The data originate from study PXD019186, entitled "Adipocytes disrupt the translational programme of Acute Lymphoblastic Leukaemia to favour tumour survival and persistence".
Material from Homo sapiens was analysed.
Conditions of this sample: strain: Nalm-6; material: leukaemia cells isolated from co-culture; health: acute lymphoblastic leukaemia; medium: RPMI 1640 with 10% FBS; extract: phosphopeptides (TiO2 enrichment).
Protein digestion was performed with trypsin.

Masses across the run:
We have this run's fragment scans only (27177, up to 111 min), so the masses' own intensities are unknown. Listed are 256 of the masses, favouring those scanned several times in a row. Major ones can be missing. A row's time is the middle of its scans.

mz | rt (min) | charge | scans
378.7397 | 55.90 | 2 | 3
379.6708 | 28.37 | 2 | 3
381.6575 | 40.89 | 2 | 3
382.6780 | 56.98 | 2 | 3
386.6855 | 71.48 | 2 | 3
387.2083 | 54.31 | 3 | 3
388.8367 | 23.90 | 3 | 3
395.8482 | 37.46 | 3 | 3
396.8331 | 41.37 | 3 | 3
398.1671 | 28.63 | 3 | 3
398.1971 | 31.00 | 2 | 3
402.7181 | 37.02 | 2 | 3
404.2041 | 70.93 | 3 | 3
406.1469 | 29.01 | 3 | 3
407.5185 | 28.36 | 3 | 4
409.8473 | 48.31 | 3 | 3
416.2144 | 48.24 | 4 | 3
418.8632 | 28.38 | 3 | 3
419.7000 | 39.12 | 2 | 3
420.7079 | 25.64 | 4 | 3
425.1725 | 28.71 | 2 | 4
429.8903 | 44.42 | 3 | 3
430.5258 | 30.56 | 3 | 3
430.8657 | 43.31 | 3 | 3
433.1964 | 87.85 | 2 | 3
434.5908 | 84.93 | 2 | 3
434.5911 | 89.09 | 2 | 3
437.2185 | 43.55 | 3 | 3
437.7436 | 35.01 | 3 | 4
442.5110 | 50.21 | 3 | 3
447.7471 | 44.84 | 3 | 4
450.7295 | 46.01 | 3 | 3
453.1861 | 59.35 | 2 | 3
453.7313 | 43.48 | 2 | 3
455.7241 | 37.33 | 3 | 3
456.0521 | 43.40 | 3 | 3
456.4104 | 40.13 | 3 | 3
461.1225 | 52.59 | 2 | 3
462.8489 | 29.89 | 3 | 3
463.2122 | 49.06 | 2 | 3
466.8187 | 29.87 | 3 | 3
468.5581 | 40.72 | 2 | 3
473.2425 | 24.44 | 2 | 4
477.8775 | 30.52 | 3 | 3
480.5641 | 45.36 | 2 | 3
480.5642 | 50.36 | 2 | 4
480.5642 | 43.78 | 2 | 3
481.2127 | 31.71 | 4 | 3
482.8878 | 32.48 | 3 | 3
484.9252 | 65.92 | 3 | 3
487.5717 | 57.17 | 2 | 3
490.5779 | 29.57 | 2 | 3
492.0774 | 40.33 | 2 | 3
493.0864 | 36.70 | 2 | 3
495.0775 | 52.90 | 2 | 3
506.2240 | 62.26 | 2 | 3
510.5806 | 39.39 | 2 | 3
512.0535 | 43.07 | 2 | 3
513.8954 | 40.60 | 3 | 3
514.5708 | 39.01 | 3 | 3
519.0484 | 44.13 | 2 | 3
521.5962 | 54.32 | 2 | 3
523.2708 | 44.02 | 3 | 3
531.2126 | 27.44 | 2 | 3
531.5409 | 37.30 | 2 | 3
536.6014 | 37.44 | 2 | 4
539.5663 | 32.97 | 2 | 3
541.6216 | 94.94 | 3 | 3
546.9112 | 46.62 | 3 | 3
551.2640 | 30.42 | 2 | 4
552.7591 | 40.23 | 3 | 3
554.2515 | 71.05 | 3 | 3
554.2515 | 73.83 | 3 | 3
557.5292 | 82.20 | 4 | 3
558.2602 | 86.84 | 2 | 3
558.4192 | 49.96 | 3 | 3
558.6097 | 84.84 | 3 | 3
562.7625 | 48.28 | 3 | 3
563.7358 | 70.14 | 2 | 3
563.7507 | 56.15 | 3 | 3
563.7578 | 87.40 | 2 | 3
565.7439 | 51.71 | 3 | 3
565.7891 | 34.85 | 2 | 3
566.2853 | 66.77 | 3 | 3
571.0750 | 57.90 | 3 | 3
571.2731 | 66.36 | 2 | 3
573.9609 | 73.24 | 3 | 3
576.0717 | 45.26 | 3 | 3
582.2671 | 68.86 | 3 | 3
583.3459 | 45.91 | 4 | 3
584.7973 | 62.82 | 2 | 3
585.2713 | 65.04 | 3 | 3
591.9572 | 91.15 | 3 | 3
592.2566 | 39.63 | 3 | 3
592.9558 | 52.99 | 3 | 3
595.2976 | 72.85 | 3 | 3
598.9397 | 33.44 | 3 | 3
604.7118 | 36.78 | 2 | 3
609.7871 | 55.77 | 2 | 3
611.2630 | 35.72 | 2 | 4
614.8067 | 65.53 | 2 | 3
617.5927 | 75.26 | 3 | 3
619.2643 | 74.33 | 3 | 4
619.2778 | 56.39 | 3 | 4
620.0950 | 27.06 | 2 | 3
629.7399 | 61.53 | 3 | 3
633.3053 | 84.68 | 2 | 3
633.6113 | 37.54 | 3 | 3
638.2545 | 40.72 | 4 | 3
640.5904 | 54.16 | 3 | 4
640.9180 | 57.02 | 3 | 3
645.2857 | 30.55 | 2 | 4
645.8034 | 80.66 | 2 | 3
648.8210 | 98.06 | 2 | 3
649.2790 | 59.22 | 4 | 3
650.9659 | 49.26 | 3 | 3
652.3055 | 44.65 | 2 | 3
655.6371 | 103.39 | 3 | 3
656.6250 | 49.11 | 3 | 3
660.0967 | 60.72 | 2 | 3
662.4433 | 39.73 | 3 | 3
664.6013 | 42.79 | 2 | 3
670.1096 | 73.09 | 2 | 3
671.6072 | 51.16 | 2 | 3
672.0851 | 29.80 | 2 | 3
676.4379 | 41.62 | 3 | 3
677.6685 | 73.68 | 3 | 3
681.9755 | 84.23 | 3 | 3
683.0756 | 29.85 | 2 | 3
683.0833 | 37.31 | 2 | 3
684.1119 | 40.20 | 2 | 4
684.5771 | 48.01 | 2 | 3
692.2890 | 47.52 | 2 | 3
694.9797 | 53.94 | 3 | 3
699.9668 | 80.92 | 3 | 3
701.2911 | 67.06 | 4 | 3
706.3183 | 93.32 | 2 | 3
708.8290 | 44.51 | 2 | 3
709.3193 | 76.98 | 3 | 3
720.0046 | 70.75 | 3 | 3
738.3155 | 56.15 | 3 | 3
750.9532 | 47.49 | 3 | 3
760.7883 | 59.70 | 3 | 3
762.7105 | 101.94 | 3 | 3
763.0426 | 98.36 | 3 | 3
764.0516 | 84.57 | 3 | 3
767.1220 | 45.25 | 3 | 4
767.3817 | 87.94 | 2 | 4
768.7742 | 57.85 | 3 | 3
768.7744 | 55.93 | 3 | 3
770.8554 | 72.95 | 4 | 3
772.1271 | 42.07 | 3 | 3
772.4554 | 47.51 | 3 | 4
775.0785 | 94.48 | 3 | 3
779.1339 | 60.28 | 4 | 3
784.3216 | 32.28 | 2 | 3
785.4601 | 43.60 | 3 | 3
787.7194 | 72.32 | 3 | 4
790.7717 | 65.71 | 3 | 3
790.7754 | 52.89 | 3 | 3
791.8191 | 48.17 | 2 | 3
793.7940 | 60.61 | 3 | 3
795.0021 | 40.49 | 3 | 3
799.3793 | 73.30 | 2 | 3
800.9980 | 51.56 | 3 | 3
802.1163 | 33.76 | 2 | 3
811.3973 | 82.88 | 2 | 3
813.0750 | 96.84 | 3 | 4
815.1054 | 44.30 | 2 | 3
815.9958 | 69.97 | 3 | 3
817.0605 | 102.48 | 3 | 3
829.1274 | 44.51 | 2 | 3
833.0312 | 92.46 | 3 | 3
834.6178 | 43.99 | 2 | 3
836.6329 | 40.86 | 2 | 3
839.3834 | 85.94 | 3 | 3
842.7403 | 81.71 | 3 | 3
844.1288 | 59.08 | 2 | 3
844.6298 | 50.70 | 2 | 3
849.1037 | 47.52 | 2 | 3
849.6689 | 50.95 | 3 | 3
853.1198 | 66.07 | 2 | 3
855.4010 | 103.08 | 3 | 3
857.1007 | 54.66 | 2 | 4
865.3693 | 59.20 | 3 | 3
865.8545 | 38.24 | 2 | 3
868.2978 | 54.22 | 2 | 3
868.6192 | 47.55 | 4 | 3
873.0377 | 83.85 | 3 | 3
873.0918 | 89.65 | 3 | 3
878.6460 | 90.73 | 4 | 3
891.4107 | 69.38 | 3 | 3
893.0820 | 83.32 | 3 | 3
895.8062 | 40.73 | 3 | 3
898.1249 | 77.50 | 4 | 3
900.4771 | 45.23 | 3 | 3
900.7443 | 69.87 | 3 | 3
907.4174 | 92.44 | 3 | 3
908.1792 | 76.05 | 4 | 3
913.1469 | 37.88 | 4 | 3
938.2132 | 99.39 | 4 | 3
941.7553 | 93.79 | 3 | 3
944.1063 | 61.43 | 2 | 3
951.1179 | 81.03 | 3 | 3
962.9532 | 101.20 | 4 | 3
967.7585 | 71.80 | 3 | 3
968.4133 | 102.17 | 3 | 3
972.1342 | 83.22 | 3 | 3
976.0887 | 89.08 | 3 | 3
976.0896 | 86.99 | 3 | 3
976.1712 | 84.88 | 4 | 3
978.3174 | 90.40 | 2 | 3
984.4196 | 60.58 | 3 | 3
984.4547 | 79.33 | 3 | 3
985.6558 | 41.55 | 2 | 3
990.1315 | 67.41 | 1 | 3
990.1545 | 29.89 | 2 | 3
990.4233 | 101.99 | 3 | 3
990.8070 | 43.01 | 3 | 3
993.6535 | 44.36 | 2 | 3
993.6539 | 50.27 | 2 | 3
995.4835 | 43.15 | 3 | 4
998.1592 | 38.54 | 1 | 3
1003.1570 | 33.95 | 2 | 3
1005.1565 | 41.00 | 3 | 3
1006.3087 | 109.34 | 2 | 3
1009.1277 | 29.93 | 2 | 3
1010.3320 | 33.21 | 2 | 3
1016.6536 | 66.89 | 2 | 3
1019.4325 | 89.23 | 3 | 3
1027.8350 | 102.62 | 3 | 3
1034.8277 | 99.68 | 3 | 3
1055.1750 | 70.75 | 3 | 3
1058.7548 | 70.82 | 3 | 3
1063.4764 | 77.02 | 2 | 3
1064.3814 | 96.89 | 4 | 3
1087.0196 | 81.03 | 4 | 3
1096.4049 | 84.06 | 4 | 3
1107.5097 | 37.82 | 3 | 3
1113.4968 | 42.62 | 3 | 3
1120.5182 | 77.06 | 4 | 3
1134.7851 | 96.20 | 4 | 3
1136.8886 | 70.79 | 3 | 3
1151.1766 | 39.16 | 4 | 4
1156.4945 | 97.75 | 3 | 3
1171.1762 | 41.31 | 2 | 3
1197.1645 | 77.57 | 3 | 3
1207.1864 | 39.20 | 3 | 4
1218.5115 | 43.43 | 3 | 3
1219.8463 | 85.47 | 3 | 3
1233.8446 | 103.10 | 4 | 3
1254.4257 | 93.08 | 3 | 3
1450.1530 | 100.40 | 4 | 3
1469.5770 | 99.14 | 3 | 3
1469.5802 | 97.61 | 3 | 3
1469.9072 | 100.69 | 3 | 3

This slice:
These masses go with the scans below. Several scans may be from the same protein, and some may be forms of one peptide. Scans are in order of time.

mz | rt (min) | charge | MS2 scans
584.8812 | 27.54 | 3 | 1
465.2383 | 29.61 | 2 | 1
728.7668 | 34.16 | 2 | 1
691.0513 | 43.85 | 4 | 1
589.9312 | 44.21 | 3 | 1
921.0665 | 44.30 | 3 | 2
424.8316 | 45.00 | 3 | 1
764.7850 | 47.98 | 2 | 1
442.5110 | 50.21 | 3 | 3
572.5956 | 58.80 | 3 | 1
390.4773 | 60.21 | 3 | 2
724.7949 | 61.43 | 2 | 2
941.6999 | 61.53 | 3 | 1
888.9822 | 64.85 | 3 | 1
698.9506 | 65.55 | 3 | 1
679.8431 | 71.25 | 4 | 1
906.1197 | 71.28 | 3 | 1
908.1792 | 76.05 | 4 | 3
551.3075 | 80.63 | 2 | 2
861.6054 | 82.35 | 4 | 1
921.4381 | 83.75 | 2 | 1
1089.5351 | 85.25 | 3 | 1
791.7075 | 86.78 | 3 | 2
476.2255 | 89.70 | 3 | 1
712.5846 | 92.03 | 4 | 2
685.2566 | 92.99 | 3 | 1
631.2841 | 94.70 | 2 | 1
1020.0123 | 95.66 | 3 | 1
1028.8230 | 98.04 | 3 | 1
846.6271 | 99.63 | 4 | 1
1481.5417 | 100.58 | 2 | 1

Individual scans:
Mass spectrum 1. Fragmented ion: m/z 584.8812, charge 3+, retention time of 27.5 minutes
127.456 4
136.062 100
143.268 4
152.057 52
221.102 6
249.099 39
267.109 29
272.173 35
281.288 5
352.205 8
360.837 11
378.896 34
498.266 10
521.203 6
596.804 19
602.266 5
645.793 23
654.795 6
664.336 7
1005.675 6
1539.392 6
Peptide call: EHPHS(+79.97)RS(+79.97)PS(+79.97)PEPR
ID confidence: 80%
Source protein: Tight junction protein 2 (TJP2, Q9UDY2), if the peptide is right
Peaks accounted for: b2-H2O 249.099; b2 267.109; y2 272.173; y4 498.266; y6-H3PO4 664.336

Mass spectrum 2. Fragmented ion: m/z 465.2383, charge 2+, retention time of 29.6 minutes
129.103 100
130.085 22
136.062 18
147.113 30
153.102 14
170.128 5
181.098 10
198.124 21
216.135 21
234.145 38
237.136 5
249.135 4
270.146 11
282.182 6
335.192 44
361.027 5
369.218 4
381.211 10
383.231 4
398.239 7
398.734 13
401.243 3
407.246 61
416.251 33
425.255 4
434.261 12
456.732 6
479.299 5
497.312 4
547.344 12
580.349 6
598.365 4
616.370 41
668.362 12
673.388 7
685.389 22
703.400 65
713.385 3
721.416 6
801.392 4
Peptide call: KSS(+79.97)LVTSK
ID confidence: 80%
Alternative assignments: KS(+79.97)SLVTSK - 15%
Source protein: Alpha-endosulfine (ENSA, O43768)
Peaks accounted for, taking the likeliest candidate: y1-H2O 129.103; y1-NH3 130.085; y1 147.113; b2-H2O 198.124; b2 216.135; y2 234.145; y3 335.192; b4-H3PO4 398.239; int(LVTS) 401.243; p-H3PO4 2+ 416.251; y4 434.261; b5-H3PO4 497.312; y5 547.344; y6-H3PO4 616.370; b7-H3PO4 685.389; y7-H3PO4 703.400

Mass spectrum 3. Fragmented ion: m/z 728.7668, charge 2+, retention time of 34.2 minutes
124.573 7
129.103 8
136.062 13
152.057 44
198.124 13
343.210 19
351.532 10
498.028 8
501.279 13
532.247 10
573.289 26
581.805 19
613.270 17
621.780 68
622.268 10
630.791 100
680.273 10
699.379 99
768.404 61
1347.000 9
Peptide call: S(+79.97)QS(+79.97)KS(+79.97)PTGTPAR
ID confidence: 85%
Source protein: Transformer-2 protein homolog alpha (TRA2A, Q13595)
Peaks accounted for: y3 343.210; y5 501.279; y10-H3PO4 2+ 532.247; y7 699.379; y8-H3PO4 768.404

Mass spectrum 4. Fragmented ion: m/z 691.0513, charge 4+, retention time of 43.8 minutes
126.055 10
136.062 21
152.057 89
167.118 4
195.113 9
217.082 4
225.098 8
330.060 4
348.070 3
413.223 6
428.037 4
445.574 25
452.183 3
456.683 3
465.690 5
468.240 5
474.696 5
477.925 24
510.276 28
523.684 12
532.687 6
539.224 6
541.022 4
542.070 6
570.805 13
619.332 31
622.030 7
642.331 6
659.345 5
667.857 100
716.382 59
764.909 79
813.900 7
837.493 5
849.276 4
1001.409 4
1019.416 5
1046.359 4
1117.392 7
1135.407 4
Peptide call: SHSGTS(+79.97)PDNTAPPPPPPRPQPSHS(+79.97)R
ID confidence: 30%
Alternative assignments: SHSGTS(+79.97)PDNTAPPPPPPRPQPS(+79.97)HSR - 15%; SHS(+79.97)GTSPDNTAPPPPPPRPQPSHS(+79.97)R - 15%; SHS(+79.97)GTSPDNTAPPPPPPRPQPS(+79.97)HSR - 10%
Source protein: RalBP1-associated Eps domain-containing protein 1 (REPS1, Q96D71), if the peptide is right
Peaks accounted for, taking the likeliest candidate: int(PP-CO) 167.118; int(PP) 195.113; b2 225.098; b5-H2O 452.183; b10-H2O 2+ 523.684; b10 2+ 532.687; b6-H3PO4 539.224; y10-H3PO4 2+ 570.805; y11-H3PO4 2+ 619.332; y12-H3PO4 2+ 667.857; y13-H3PO4 2+ 716.382; y14-H3PO4 2+ 764.909; y14 2+ 813.900; b8 849.276; b10-H2O 1046.359; b11-H2O 1117.392; b11 1135.407

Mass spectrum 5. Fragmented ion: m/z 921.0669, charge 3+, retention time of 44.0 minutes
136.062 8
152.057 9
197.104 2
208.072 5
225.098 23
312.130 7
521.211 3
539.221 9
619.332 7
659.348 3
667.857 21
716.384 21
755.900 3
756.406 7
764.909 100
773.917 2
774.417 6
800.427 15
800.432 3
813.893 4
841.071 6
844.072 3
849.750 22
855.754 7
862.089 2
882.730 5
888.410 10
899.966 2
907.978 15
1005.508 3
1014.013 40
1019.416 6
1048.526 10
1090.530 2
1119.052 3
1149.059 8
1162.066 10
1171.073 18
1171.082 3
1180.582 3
Peptide call: SHSGTS(+79.97)PDNTAPPPPPPRPQPSHS(+79.97)R
ID confidence: 45%
Alternative assignments: SHSGTS(+79.97)PDNTAPPPPPPRPQPS(+79.97)HSR - 40%
Source protein: RalBP1-associated Eps domain-containing protein 1 (REPS1, Q96D71), if the peptide is right
Peaks accounted for, taking the likeliest candidate: a2 197.104; b2 225.098; b3 312.130; b6-H3PO4 539.221; y11-H3PO4 2+ 619.332; y12-H3PO4 2+ 667.857; y13-H3PO4 2+ 716.384; y14-H3PO4 2+ 764.909; y15-H3PO4 2+ 800.427; y14 2+ 813.893; p-H3PO4 3+ 888.410; y17-H3PO4 2+ 907.978; y19-H3PO4 2+ 1014.013

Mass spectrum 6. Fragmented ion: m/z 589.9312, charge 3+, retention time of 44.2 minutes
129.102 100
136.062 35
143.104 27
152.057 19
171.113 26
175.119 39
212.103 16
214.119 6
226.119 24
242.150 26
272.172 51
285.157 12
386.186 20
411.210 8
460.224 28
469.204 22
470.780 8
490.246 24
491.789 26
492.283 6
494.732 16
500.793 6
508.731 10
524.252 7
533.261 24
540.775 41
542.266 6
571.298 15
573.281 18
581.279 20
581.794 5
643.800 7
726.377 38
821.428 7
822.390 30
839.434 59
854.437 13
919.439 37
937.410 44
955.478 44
Peptide call: VAAAAGSGPS(+79.97)PPGSPGHDR
ID confidence: 80%
Alternative assignments: VAAAAGS(+79.97)GPSPPGSPGHDR - 5%
Source protein: Phosphatidylinositol 4-kinase type 2-alpha (PI4K2A, Q9BTU6)
Peaks accounted for, taking the likeliest candidate: b2 171.113; y1 175.119; int(AAA) 214.119; b3 242.150; int(AAAA) 285.157; y9 2+ 460.224; y10-H3PO4 2+ 494.732; y5 581.279; y14-H3PO4 2+ 643.800; y8 822.390; y9 919.439

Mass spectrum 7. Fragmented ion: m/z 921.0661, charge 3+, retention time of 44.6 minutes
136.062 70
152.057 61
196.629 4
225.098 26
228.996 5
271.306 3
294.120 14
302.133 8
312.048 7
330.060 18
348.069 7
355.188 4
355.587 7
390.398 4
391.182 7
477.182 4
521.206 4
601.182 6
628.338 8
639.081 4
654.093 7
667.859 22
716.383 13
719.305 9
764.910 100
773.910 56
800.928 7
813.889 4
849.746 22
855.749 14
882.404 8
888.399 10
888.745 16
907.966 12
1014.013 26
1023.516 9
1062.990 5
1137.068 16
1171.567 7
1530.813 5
Peptide call: SHSGTS(+79.97)PDNTAPPPPPPRPQPSHS(+79.97)R
ID confidence: 20%
Alternative assignments: SHS(+79.97)GTSPDNTAPPPPPPRPQPSHS(+79.97)R - 20%; SHSGTS(+79.97)PDNTAPPPPPPRPQPS(+79.97)HSR - 20%; SHS(+79.97)GTSPDNTAPPPPPPRPQPS(+79.97)HSR - 20%
Source protein: RalBP1-associated Eps domain-containing protein 1 (REPS1, Q96D71), if the peptide is right
Peaks accounted for, taking the likeliest candidate: b2 225.098; b3-H2O 294.120; y12-H3PO4 2+ 667.859; y13-H3PO4 2+ 716.383; y14-H3PO4 2+ 764.910; y14 2+ 813.889; p-H3PO4 3+ 888.399; y17-H3PO4 2+ 907.966; y19-H3PO4 2+ 1014.013; y19 2+ 1062.990

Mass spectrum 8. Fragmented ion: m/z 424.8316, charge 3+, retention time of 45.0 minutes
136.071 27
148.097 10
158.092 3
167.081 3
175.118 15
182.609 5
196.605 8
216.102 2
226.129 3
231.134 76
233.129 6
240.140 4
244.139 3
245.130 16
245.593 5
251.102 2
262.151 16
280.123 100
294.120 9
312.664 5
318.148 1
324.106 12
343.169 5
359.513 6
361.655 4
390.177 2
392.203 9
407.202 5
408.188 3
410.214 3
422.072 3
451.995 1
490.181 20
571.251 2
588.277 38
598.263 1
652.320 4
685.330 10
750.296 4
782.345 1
Peptide call: RS(+79.97)PS(+79.97)PYYSR
ID confidence: 99%
Source protein: Transformer-2 protein homolog alpha (TRA2A, Q13595) (or a close relative)
Peaks accounted for: y1-NH3 158.092; y1 175.118; b2-H3PO4 226.129; y2-H2O 244.139; b4-H3PO4 2+ 245.593; y2 262.151; b5-H3PO4 2+ 294.120; b2 324.106; y5 2+ 343.169; y3-H2O 407.202; y3-NH3 408.188; b4-H3PO4 490.181; y4-NH3 571.251; y4 588.277; y5 685.330; b6-H3PO4 750.296

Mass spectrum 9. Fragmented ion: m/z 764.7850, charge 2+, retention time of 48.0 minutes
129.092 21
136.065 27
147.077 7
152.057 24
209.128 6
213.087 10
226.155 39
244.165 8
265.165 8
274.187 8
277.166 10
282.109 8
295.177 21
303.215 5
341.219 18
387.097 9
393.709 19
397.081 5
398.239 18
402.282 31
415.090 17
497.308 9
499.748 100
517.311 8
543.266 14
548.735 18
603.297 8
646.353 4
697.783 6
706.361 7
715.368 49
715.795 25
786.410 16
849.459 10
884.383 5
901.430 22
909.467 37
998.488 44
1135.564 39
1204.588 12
Peptide call: none found

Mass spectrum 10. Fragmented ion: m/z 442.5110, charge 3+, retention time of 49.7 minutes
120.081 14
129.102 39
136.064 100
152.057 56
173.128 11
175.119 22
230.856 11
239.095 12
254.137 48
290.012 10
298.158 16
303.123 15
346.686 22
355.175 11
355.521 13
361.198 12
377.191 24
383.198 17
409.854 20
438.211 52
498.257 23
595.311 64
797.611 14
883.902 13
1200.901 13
Peptide call: RS(+79.97)ET(+79.97)PPHWR
ID confidence: 99%
Source protein: Peptidyl-prolyl cis-trans isomerase G (PPIG, Q13427)
Peaks accounted for: y1 175.119; y4 2+ 298.158; y5 2+ 346.686; b3-H3PO4 355.175; y2 361.198; p-H3PO4 3+ 409.854; y3 498.257; y4 595.311

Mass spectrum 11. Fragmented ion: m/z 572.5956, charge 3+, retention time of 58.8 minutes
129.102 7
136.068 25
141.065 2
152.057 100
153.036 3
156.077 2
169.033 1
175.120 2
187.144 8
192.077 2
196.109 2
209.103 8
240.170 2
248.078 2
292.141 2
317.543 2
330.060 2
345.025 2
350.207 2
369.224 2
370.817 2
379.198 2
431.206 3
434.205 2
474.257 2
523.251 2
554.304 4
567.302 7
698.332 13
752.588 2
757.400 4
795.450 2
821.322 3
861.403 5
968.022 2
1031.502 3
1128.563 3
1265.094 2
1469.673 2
Peptide call: AHT(+79.97)PTPGIYMGRPTH
ID confidence: 85%
Alternative assignments: AHTPT(+79.97)PGIYMGRPTH - 15%
Source protein: Transformer-2 protein homolog alpha (TRA2A, Q13595)
Peaks accounted for, taking the likeliest candidate: y1 156.077; b2 209.103; b3-H3PO4 292.141; b8-H3PO4 2+ 379.198; y7 2+ 431.206; y5 567.302; y6 698.332; b8-H3PO4 757.400; y7 861.403; y9 1031.502; y10 1128.563

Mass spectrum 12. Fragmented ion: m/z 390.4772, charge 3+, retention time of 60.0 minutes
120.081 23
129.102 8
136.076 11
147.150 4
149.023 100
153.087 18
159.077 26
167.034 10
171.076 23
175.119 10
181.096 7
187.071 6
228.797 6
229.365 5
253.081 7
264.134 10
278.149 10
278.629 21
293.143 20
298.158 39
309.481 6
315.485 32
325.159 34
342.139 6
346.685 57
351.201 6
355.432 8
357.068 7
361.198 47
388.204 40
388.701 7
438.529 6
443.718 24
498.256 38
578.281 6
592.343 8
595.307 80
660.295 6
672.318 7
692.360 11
Compared with scan 10, the neutral mass is about 156.10 Da lighter. Recurring here: scan 10's y1, y2, y3, y4, y4 2+ and y5 2+.
Peptide call: S(+79.97)ET(+79.97)PPHWR
ID confidence: 99%
Source protein: Peptidyl-prolyl cis-trans isomerase G (PPIG, Q13427)
Peaks accounted for: y1 175.119; y4 2+ 298.158; y5 2+ 346.685; y2 361.198; y6-H3PO4 2+ 388.204; y3 498.256; y4-NH3 578.281; y4 595.307; y5 692.360

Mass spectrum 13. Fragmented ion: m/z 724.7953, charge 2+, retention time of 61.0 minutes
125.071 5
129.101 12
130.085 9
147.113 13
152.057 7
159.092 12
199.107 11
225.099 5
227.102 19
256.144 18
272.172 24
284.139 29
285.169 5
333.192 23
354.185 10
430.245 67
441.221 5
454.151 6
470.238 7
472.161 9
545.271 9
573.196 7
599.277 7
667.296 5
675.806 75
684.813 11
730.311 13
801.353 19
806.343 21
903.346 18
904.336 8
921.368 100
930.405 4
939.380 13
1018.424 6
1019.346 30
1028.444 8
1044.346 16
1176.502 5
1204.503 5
Peptide call: RQS(+79.97)SSYDDPWK
ID confidence: 55%
Alternative assignments: RQSS(+79.97)SYDDPWK - 30%; RQSSS(+79.97)YDDPWK - 15%
Source protein: RalBP1-associated Eps domain-containing protein 1 (REPS1, Q96D71)
Peaks accounted for, taking the likeliest candidate: y1-H2O 129.101; y1-NH3 130.085; y1 147.113; imm W 159.092; int(PW-CO) 256.144; int(PW) 284.139; b2 285.169; y2 333.192; b3-H3PO4 354.185; y3 430.245; b4-H3PO4 441.221; y4 545.271; p-H3PO4 2+ 675.806; b7-H3PO4 806.343; b8-H3PO4 921.368; b9-H3PO4 1018.424; b8 1019.346; b10-H3PO4 1204.503

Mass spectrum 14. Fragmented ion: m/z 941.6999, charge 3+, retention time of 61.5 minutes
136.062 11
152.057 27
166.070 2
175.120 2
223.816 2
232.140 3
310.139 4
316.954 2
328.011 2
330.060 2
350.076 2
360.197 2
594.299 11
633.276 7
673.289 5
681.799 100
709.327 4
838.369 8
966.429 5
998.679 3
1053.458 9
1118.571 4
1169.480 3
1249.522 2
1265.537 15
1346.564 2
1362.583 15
Peptide call: GTS(+79.97)DSSSGNVSEGESPPDSQEDSFQGR
ID confidence: 20%
Alternative assignments: GTSDS(+79.97)SSGNVSEGESPPDSQEDSFQGR - 15%; GTSDSSSGNVS(+79.97)EGESPPDSQEDSFQGR - 10%; GTSDSS(+79.97)SGNVSEGESPPDSQEDSFQGR - 10%
Source protein: PHD finger protein 10 (PHF10, Q8WUB8), if the peptide is right
Peaks accounted for, taking the likeliest candidate: y1 175.120; y2 232.140; int(PPD) 310.139; y3 360.197; y5 594.299; y11 2+ 633.276; y12-NH3 2+ 673.289; y12 2+ 681.799; y6 709.327; y7 838.369; y8 966.429; y9 1053.458; y24 2+ 1249.522; y11 1265.537; y12 1362.583

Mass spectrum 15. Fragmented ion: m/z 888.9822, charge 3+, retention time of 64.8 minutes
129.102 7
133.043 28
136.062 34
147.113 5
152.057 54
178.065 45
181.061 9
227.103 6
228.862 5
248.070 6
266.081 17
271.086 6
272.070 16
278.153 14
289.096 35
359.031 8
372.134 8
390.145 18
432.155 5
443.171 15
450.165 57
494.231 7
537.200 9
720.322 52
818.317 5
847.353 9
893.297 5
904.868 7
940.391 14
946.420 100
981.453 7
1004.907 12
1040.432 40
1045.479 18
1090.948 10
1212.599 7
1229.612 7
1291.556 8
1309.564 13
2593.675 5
Peptide call: C(+57.02)QTAEADS(+79.97)ES(+79.97)DHEVPEPESEMK
ID confidence: 85%
Source protein: Condensin complex subunit 3 (NCAPG, Q9BPX3)
Peaks accounted for: y1-H2O 129.102; a1 133.043; y1 147.113; int(PE) 227.103; b2-H2O 271.086; b2-NH3 272.070; y2 278.153; b2 289.096; b3-H2O 372.134; b3 390.145; b4-H2O 443.171; y4 494.231; y6 720.322; y8 946.420; y9 1045.479

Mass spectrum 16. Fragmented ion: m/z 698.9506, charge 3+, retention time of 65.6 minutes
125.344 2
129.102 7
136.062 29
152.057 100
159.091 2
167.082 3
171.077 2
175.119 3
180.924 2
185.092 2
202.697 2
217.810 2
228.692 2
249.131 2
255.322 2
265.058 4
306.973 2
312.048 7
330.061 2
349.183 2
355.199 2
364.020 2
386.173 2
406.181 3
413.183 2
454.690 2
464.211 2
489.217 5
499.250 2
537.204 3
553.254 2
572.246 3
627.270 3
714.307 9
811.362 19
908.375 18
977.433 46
Peptide call: GGTTSWGTSGQPS(+79.97)PSYDSSR
ID confidence: 90%
Source protein: Transcription factor 12 (TCF12, Q99081)
Peaks accounted for: imm W 159.091; y1 175.119; y3 349.183; b5-H2O 386.173; y7 2+ 406.181; y4 464.211; y9-H3PO4 2+ 489.217; y10-H3PO4 2+ 553.254; b6-H2O 572.246; y5 627.270; y6 714.307; y7 811.362; y9-H3PO4 977.433

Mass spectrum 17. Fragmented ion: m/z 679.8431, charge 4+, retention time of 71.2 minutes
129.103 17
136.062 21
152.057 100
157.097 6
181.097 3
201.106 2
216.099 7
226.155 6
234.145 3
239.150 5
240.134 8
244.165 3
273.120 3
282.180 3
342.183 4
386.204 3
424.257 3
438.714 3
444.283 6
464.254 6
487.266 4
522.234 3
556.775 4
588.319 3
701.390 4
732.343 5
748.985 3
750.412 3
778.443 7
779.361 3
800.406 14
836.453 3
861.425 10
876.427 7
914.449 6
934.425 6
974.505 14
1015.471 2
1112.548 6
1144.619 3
Peptide call: MPLAQKPALAPKPTSQT(+79.97)PPAS(+79.97)PLSK
ID confidence: 30%
Alternative assignments: MPLAQKPALAPKPTS(+79.97)QTPPAS(+79.97)PLSK - 20%; MPLAQKPALAPKPT(+79.97)SQTPPAS(+79.97)PLSK - 10%
Source protein: Capping protein-inhibiting regulator of actin dynamics (CRACD, Q6ZU35), if the peptide is right
Peaks accounted for, taking the likeliest candidate: y1-H2O 129.103; a2 201.106; y2 234.145; b3 342.183; y8 2+ 438.714; y4 444.283; y8-H3PO4 778.443; y7 779.361; y8 876.427

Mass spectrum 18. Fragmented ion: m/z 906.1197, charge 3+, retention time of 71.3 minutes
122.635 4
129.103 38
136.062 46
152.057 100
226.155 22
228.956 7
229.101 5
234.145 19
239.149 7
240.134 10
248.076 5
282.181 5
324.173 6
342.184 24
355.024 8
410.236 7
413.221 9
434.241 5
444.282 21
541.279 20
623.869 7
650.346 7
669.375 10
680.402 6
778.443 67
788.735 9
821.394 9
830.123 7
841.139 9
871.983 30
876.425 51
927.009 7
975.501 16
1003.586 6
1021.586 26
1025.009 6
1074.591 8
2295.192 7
Peptide call: MPLAQKPALAPKPTSQT(+79.97)PPAS(+79.97)PLSK
ID confidence: 50%
Alternative assignments: MPLAQKPALAPKPTS(+79.97)QTPPAS(+79.97)PLSK - 30%; MPLAQKPALAPKPT(+79.97)SQTPPAS(+79.97)PLSK - 10%
Source protein: Capping protein-inhibiting regulator of actin dynamics (CRACD, Q6ZU35)
Peaks accounted for, taking the likeliest candidate: y1-H2O 129.103; int(KP) 226.155; b2 229.101; y2 234.145; int(PLA) 282.181; b3-H2O 324.173; b3 342.184; int(PLAQ) 410.236; b4 413.221; y4 444.282; b5 541.279; b12 2+ 623.869; b6 669.375; y8-H3PO4 778.443; b17-H3PO4 2+ 871.983; y8 876.425; y19-H3PO4 2+ 975.501; b10 1021.586

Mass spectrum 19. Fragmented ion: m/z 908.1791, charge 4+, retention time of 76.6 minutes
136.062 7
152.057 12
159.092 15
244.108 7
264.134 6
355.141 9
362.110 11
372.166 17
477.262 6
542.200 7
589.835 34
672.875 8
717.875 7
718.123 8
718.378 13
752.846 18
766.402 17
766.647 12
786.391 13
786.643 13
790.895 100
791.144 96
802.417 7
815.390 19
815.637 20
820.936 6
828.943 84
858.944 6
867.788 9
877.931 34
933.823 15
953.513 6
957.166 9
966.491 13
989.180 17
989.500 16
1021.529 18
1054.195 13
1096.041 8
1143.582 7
Peptide call: WGQPPS(+79.97)PTPVPRPPDADPNTPS(+79.97)PKPLEGRPER
ID confidence: 35%
Alternative assignments: WGQPPSPT(+79.97)PVPRPPDADPNTPS(+79.97)PKPLEGRPER - 20%
Source protein: Chromodomain-helicase-DNA-binding protein 4 (CHD4, Q14839), if the peptide is right
Peaks accounted for, taking the likeliest candidate: imm W 159.092; b2 244.108; b3-NH3 355.141; int(PPS(+79.97)) 362.110; b3 372.166; y8 2+ 477.262; y10 2+ 589.835; y12-H3PO4 2+ 672.875; y29 4+ 815.390; y29 4+ isotope 815.637; y15-H3PO4 2+ 828.943; y15 2+ 877.931; y8 953.513

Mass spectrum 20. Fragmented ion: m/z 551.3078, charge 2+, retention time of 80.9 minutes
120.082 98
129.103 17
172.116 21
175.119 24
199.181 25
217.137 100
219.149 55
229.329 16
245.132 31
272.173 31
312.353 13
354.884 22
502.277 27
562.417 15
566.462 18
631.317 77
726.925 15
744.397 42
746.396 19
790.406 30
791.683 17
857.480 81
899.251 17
Peptide call: MILLEVNNR
ID confidence: 99%
Source protein: Actin-related protein 2/3 complex subunit 2 (ARPC2, O15144)
Peaks accounted for: y1 175.119; a2 217.137; b2 245.132; y4 502.277; y5 631.317; y6 744.397; y7 857.480

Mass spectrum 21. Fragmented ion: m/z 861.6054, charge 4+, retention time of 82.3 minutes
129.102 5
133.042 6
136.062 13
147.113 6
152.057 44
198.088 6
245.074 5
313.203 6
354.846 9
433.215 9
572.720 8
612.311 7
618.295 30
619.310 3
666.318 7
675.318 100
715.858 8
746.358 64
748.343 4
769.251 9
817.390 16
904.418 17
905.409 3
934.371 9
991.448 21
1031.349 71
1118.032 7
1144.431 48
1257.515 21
Peptide call: RGS(+79.97)DASDFDLLETQSAC(+57.02)SDTSESSAAGGQGNSR
ID confidence: 55%
Alternative assignments: RGSDAS(+79.97)DFDLLETQSAC(+57.02)SDTSESSAAGGQGNSR - 35%
Source protein: Microtubule-actin cross-linking factor 1, isoforms 1/2/3/4/5 (MACF1, Q9UPN3)
Peaks accounted for, taking the likeliest candidate: imm C(cam) 133.042; y4 433.215; b10 2+ 572.720; y6 618.295; y7 675.318; y8 746.358; b7 769.251; y9 817.390; y10 904.418; y11 991.448; b9 1031.349; b10 1144.431; b11 1257.515

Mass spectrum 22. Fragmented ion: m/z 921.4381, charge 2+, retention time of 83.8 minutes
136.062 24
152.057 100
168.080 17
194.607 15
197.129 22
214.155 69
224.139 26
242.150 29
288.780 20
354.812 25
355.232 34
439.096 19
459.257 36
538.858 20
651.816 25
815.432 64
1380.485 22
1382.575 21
Peptide call: QLLSPSSFS(+79.97)PSATPSQK
ID confidence: 65%
Alternative assignments: QLLSPSS(+79.97)FSPSATPSQK - 15%; QLLSPS(+79.97)SFSPSATPSQK - 10%
Source protein: DNA polymerase alpha subunit B (POLA2, Q14181)
Peaks accounted for, taking the likeliest candidate: a2 214.155; b2-H2O 224.139; b2 242.150; b3 355.232; y4 459.257; y13-H3PO4 2+ 651.816; y8 815.432; y13-H2O 1382.575

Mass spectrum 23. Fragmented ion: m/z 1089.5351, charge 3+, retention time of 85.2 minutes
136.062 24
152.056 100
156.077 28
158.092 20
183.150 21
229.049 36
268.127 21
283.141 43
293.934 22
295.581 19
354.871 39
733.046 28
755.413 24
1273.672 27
Peptide call: unidentified

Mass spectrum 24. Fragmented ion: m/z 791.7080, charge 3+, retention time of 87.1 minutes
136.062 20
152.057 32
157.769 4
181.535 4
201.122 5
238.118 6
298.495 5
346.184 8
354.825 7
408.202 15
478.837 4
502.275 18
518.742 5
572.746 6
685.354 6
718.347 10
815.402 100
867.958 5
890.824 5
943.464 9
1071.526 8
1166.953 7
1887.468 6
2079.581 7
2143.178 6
Peptide call: (+42.01)-ADLDS(+79.97)PPKLSGVQQPSEGVGGGR
ID confidence: 60%
Alternative assignments: (+42.01)-ADLDSPPKLS(+79.97)GVQQPSEGVGGGR - 30%
Source protein: Conserved oligomeric Golgi complex subunit 4 (COG4, Q9H9E3)
Peaks accounted for, taking the likeliest candidate: y4 346.184; y9 2+ 408.202; y6 502.275; y8 718.347; y9 815.402; y10 943.464; y11 1071.526

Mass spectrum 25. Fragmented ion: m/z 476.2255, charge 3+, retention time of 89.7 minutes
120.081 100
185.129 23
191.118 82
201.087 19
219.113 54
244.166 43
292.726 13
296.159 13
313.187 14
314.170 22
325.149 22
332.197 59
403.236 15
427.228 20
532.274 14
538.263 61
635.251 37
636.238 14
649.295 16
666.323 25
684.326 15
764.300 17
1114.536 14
Peptide call: AFLAELEQNS(+79.97)PK
ID confidence: 99%
Source protein: Microtubule-actin cross-linking factor 1, isoforms 1/2/3/4/5 (MACF1, Q9UPN3)
Peaks accounted for: imm F 120.081; int(LA) 185.129; a2 191.118; int(AE) 201.087; b2 219.113; y2 244.166; int(LAE-H2O) 296.159; y3-H3PO4 313.187; int(LAE) 314.170; b3 332.197; b4 403.236; y4-H3PO4 427.228; b5 532.274; y5-H2O 635.251; y5-NH3 636.238; y6-H3PO4 684.326; y6-H2O 764.300

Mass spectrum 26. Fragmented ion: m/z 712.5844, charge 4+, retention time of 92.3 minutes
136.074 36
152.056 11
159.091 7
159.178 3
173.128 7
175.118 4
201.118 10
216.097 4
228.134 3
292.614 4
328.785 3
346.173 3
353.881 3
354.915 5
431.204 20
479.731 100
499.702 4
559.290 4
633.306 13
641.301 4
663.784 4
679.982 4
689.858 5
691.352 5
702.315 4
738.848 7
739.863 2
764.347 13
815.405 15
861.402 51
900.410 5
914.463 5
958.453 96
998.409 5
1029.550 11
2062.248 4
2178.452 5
Peptide call: LSYPPHSVS(+79.97)PTDINTSLPPMSSFHR
ID confidence: 30%
Alternative assignments: LSYPPHSVSPTDINTS(+79.97)LPPMSSFHR - 10%; LSYPPHSVSPTDINT(+79.97)SLPPMSSFHR - 10%; LSYPPHS(+79.97)VSPTDINTSLPPMSSFHR - 5%
Source protein: Transcription factor 12 (TCF12, Q99081), if the peptide is right
Peaks accounted for, taking the likeliest candidate: imm Y 136.074; a2 173.128; y1 175.118; int(NT) 216.097; int(IN) 228.134; b3-H2O 346.173; y7 2+ 431.204; y8 2+ 479.731; y5 633.306; y6 764.347; y7 861.402; y8 958.453

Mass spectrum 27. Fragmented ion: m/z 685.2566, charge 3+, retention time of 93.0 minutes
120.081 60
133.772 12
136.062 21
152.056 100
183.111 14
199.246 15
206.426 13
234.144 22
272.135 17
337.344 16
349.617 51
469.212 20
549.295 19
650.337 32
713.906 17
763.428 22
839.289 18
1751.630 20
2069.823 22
Peptide call: RDS(+79.97)QS(+79.97)S(+79.97)NEFLTISDSK
ID confidence: 85%
Source protein: BMP-2-inducible protein kinase (BMP2K, Q9NSY1)
Peaks accounted for: imm F 120.081; y2 234.144; b2 272.135; b4-H3PO4 469.212; y5 549.295; y6 650.337; y7 763.428

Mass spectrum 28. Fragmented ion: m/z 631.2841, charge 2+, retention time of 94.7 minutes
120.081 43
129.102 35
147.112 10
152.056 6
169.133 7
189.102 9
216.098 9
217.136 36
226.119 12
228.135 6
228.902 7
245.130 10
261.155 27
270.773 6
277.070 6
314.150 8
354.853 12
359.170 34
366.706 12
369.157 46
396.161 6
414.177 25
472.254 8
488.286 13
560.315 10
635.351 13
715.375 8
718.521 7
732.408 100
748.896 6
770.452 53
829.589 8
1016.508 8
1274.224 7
Peptide call: no peptide assigned

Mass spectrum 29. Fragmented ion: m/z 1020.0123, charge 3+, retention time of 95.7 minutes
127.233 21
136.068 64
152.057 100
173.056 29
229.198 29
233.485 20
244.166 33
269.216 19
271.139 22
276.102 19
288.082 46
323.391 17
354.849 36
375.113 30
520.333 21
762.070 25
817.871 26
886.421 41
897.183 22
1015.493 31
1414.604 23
Peptide call: DGDSYDPY(+79.97)DFS(+79.97)DTEEEM(+15.99)PQVHT(+79.97)PK
ID confidence: 15%
Alternative assignments: DGDSYDPYDFS(+79.97)DT(+79.97)EEEM(+15.99)PQVHT(+79.97)PK - 15%; DGDSYDPY(+79.97)DFSDT(+79.97)EEEM(+15.99)PQVHT(+79.97)PK - 10%; DGDSY(+79.97)DPYDFS(+79.97)DTEEEM(+15.99)PQVHT(+79.97)PK - 5%
Source protein: DNA replication licensing factor MCM3 (MCM3, P25205), if the peptide is right
Peaks accounted for, taking the likeliest candidate: b2 173.056; y2 244.166; b3 288.082; b4 375.113; y7 886.421

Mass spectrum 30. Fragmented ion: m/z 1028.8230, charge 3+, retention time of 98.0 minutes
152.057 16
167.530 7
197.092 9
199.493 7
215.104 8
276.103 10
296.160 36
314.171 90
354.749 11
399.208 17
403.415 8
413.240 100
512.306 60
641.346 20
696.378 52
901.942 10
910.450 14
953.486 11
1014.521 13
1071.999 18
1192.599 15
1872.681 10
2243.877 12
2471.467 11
Peptide call: (+42.01)-ATVVVEATEPEPSGSIANPAASTS(+79.97)PSLSHR
ID confidence: 65%
Alternative assignments: (+42.01)-ATVVVEATEPEPSGSIANPAAS(+79.97)TSPSLSHR - 15%; (+42.01)-ATVVVEATEPEPSGSIANPAAST(+79.97)SPSLSHR - 5%
Source protein: Microtubule-associated protein 1B (MAP1B, P46821)
Peaks accounted for, taking the likeliest candidate: b2-H2O 197.092; b2 215.104; b3-H2O 296.160; b3 314.171; y3 399.208; b4 413.240; b5 512.306; b6 641.346; y6 696.378; y9-H3PO4 953.486; y21 2+ 1071.999; y12-H3PO4 1192.599

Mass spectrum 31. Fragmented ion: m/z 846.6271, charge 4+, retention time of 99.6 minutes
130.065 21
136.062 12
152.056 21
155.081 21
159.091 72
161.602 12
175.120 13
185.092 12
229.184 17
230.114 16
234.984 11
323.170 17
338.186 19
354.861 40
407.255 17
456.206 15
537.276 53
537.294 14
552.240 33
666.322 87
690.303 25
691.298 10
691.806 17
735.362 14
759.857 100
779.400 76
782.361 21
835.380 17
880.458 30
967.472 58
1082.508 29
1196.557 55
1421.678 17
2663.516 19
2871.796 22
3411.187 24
Peptide call: SPT(+79.97)TSPIYHN(+0.98)GQDLSWPGPANDSTLEAQYR
ID confidence: 80%
Source protein: Docking protein 3 (DOK3, Q7L591), if the peptide is right
Peaks accounted for: int(PG) 155.081; imm W 159.091; y1 175.120; b2 185.092; int(PGPA) 323.170; y2 338.186; b5-H3PO4 456.206; y4 537.276; int(PGPAND) 552.240; y5 666.322; b13-H3PO4 2+ 691.298; y14 2+ 759.857; y6 779.400; y7 880.458; y8 967.472; y9 1082.508; y10 1196.557; y13 1421.678

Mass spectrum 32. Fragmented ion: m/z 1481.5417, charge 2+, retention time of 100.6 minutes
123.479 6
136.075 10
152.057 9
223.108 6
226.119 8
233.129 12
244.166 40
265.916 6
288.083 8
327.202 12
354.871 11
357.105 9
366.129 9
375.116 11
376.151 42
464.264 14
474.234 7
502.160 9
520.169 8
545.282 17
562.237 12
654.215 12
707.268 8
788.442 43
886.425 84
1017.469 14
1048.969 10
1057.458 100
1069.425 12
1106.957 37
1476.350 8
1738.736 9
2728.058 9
Peptide call: DGDSYDPYDFS(+79.97)DTEEEMPQVHT(+79.97)PK
ID confidence: 45%
Alternative assignments: DGDSYDPYDFSDT(+79.97)EEEMPQVHT(+79.97)PK - 30%; DGDSYDPY(+79.97)DFSDTEEEMPQVHT(+79.97)PK - 10%
Source protein: DNA replication licensing factor MCM3 (MCM3, P25205)
Peaks accounted for, taking the likeliest candidate: imm Y 136.075; int(PQ) 226.119; y2 244.166; b3 288.083; y3-H3PO4 327.202; b4-H2O 357.105; int(DSY) 366.129; b4 375.116; int(YDP) 376.151; y4-H3PO4 464.264; b5-H2O 520.169; y4 562.237; y7-H3PO4 788.442; y7 886.425; y8 1017.469

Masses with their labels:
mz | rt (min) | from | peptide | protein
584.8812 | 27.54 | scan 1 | EHPHS(+79.97)RS(+79.97)PS(+79.97)PEPR (uncertain) | TJP2, if the peptide is right
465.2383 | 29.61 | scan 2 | KSS(+79.97)LVTSK (site uncertain) | ENSA
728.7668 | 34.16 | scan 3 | S(+79.97)QS(+79.97)KS(+79.97)PTGTPAR | TRA2A
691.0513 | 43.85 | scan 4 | SHSGTS(+79.97)PDNTAPPPPPPRPQPSHS(+79.97)R (only a guess) | REPS1, if the peptide is right
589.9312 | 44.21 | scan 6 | VAAAAGSGPS(+79.97)PPGSPGHDR (site uncertain) | PI4K2A
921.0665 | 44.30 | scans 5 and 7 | SHSGTS(+79.97)PDNTAPPPPPPRPQPSHS(+79.97)R (only a guess) | REPS1, if the peptide is right
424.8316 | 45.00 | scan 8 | RS(+79.97)PS(+79.97)PYYSR | TRA2A (or a close relative)
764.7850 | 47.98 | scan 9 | unknown | -
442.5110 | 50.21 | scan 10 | RS(+79.97)ET(+79.97)PPHWR | PPIG
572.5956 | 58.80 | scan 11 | AHT(+79.97)PTPGIYMGRPTH (site uncertain) | TRA2A
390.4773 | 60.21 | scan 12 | S(+79.97)ET(+79.97)PPHWR | PPIG
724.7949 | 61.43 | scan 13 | RQS(+79.97)SSYDDPWK (site uncertain) | REPS1
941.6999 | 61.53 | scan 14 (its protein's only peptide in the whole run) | GTS(+79.97)DSSSGNVSEGESPPDSQEDSFQGR (only a guess) | PHF10, if the peptide is right (rests on one peptide)
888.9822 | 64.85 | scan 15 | C(+57.02)QTAEADS(+79.97)ES(+79.97)DHEVPEPESEMK | NCAPG
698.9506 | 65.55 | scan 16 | GGTTSWGTSGQPS(+79.97)PSYDSSR | TCF12
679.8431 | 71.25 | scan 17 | MPLAQKPALAPKPTSQT(+79.97)PPAS(+79.97)PLSK (only a guess) | CRACD, if the peptide is right
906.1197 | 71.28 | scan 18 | MPLAQKPALAPKPTSQT(+79.97)PPAS(+79.97)PLSK (site uncertain) | CRACD
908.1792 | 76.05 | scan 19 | WGQPPS(+79.97)PTPVPRPPDADPNTPS(+79.97)PKPLEGRPER (only a guess) | CHD4, if the peptide is right
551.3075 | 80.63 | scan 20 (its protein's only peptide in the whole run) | MILLEVNNR | ARPC2 (rests on one peptide)
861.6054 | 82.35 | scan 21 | RGS(+79.97)DASDFDLLETQSAC(+57.02)SDTSESSAAGGQGNSR (site uncertain) | MACF1
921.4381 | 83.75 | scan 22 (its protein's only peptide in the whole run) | QLLSPSSFS(+79.97)PSATPSQK (site uncertain) | POLA2 (rests on one peptide)
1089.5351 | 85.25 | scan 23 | unknown | -
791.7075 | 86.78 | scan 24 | (+42.01)-ADLDS(+79.97)PPKLSGVQQPSEGVGGGR (site uncertain) | COG4
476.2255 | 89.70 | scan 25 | AFLAELEQNS(+79.97)PK | MACF1
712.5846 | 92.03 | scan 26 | LSYPPHSVS(+79.97)PTDINTSLPPMSSFHR (only a guess) | TCF12, if the peptide is right
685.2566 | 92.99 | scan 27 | RDS(+79.97)QS(+79.97)S(+79.97)NEFLTISDSK | BMP2K
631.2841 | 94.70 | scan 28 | unknown | -
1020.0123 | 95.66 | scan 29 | DGDSYDPY(+79.97)DFS(+79.97)DTEEEM(+15.99)PQVHT(+79.97)PK (only a guess) | MCM3, if the peptide is right
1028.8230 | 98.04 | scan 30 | (+42.01)-ATVVVEATEPEPSGSIANPAASTS(+79.97)PSLSHR (site uncertain) | MAP1B
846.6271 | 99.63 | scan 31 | SPT(+79.97)TSPIYHN(+0.98)GQDLSWPGPANDSTLEAQYR (uncertain) | DOK3, if the peptide is right
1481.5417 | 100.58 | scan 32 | DGDSYDPYDFS(+79.97)DTEEEMPQVHT(+79.97)PK (site uncertain) | MCM3

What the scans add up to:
- Scans 3, 8 and 11: 3 peptides of Transformer-2 protein homolog alpha (TRA2A, Q13595). These scans cover residues 16-27, 200-214 and 259-267 of its 282 residues. 1 of the peptides could also come from a close relative.
- Scans 10 and 12: 2 peptides of Peptidyl-prolyl cis-trans isomerase G (PPIG, Q13427). These scans cover residues 355-363 of its 754 residues.
- Scans 21 and 25: 2 peptides of Microtubule-actin cross-linking factor 1, isoforms 1/2/3/4/5 (MACF1, Q9UPN3). These scans cover residues 4512-4523 and 7328-7360 of its 7388 residues.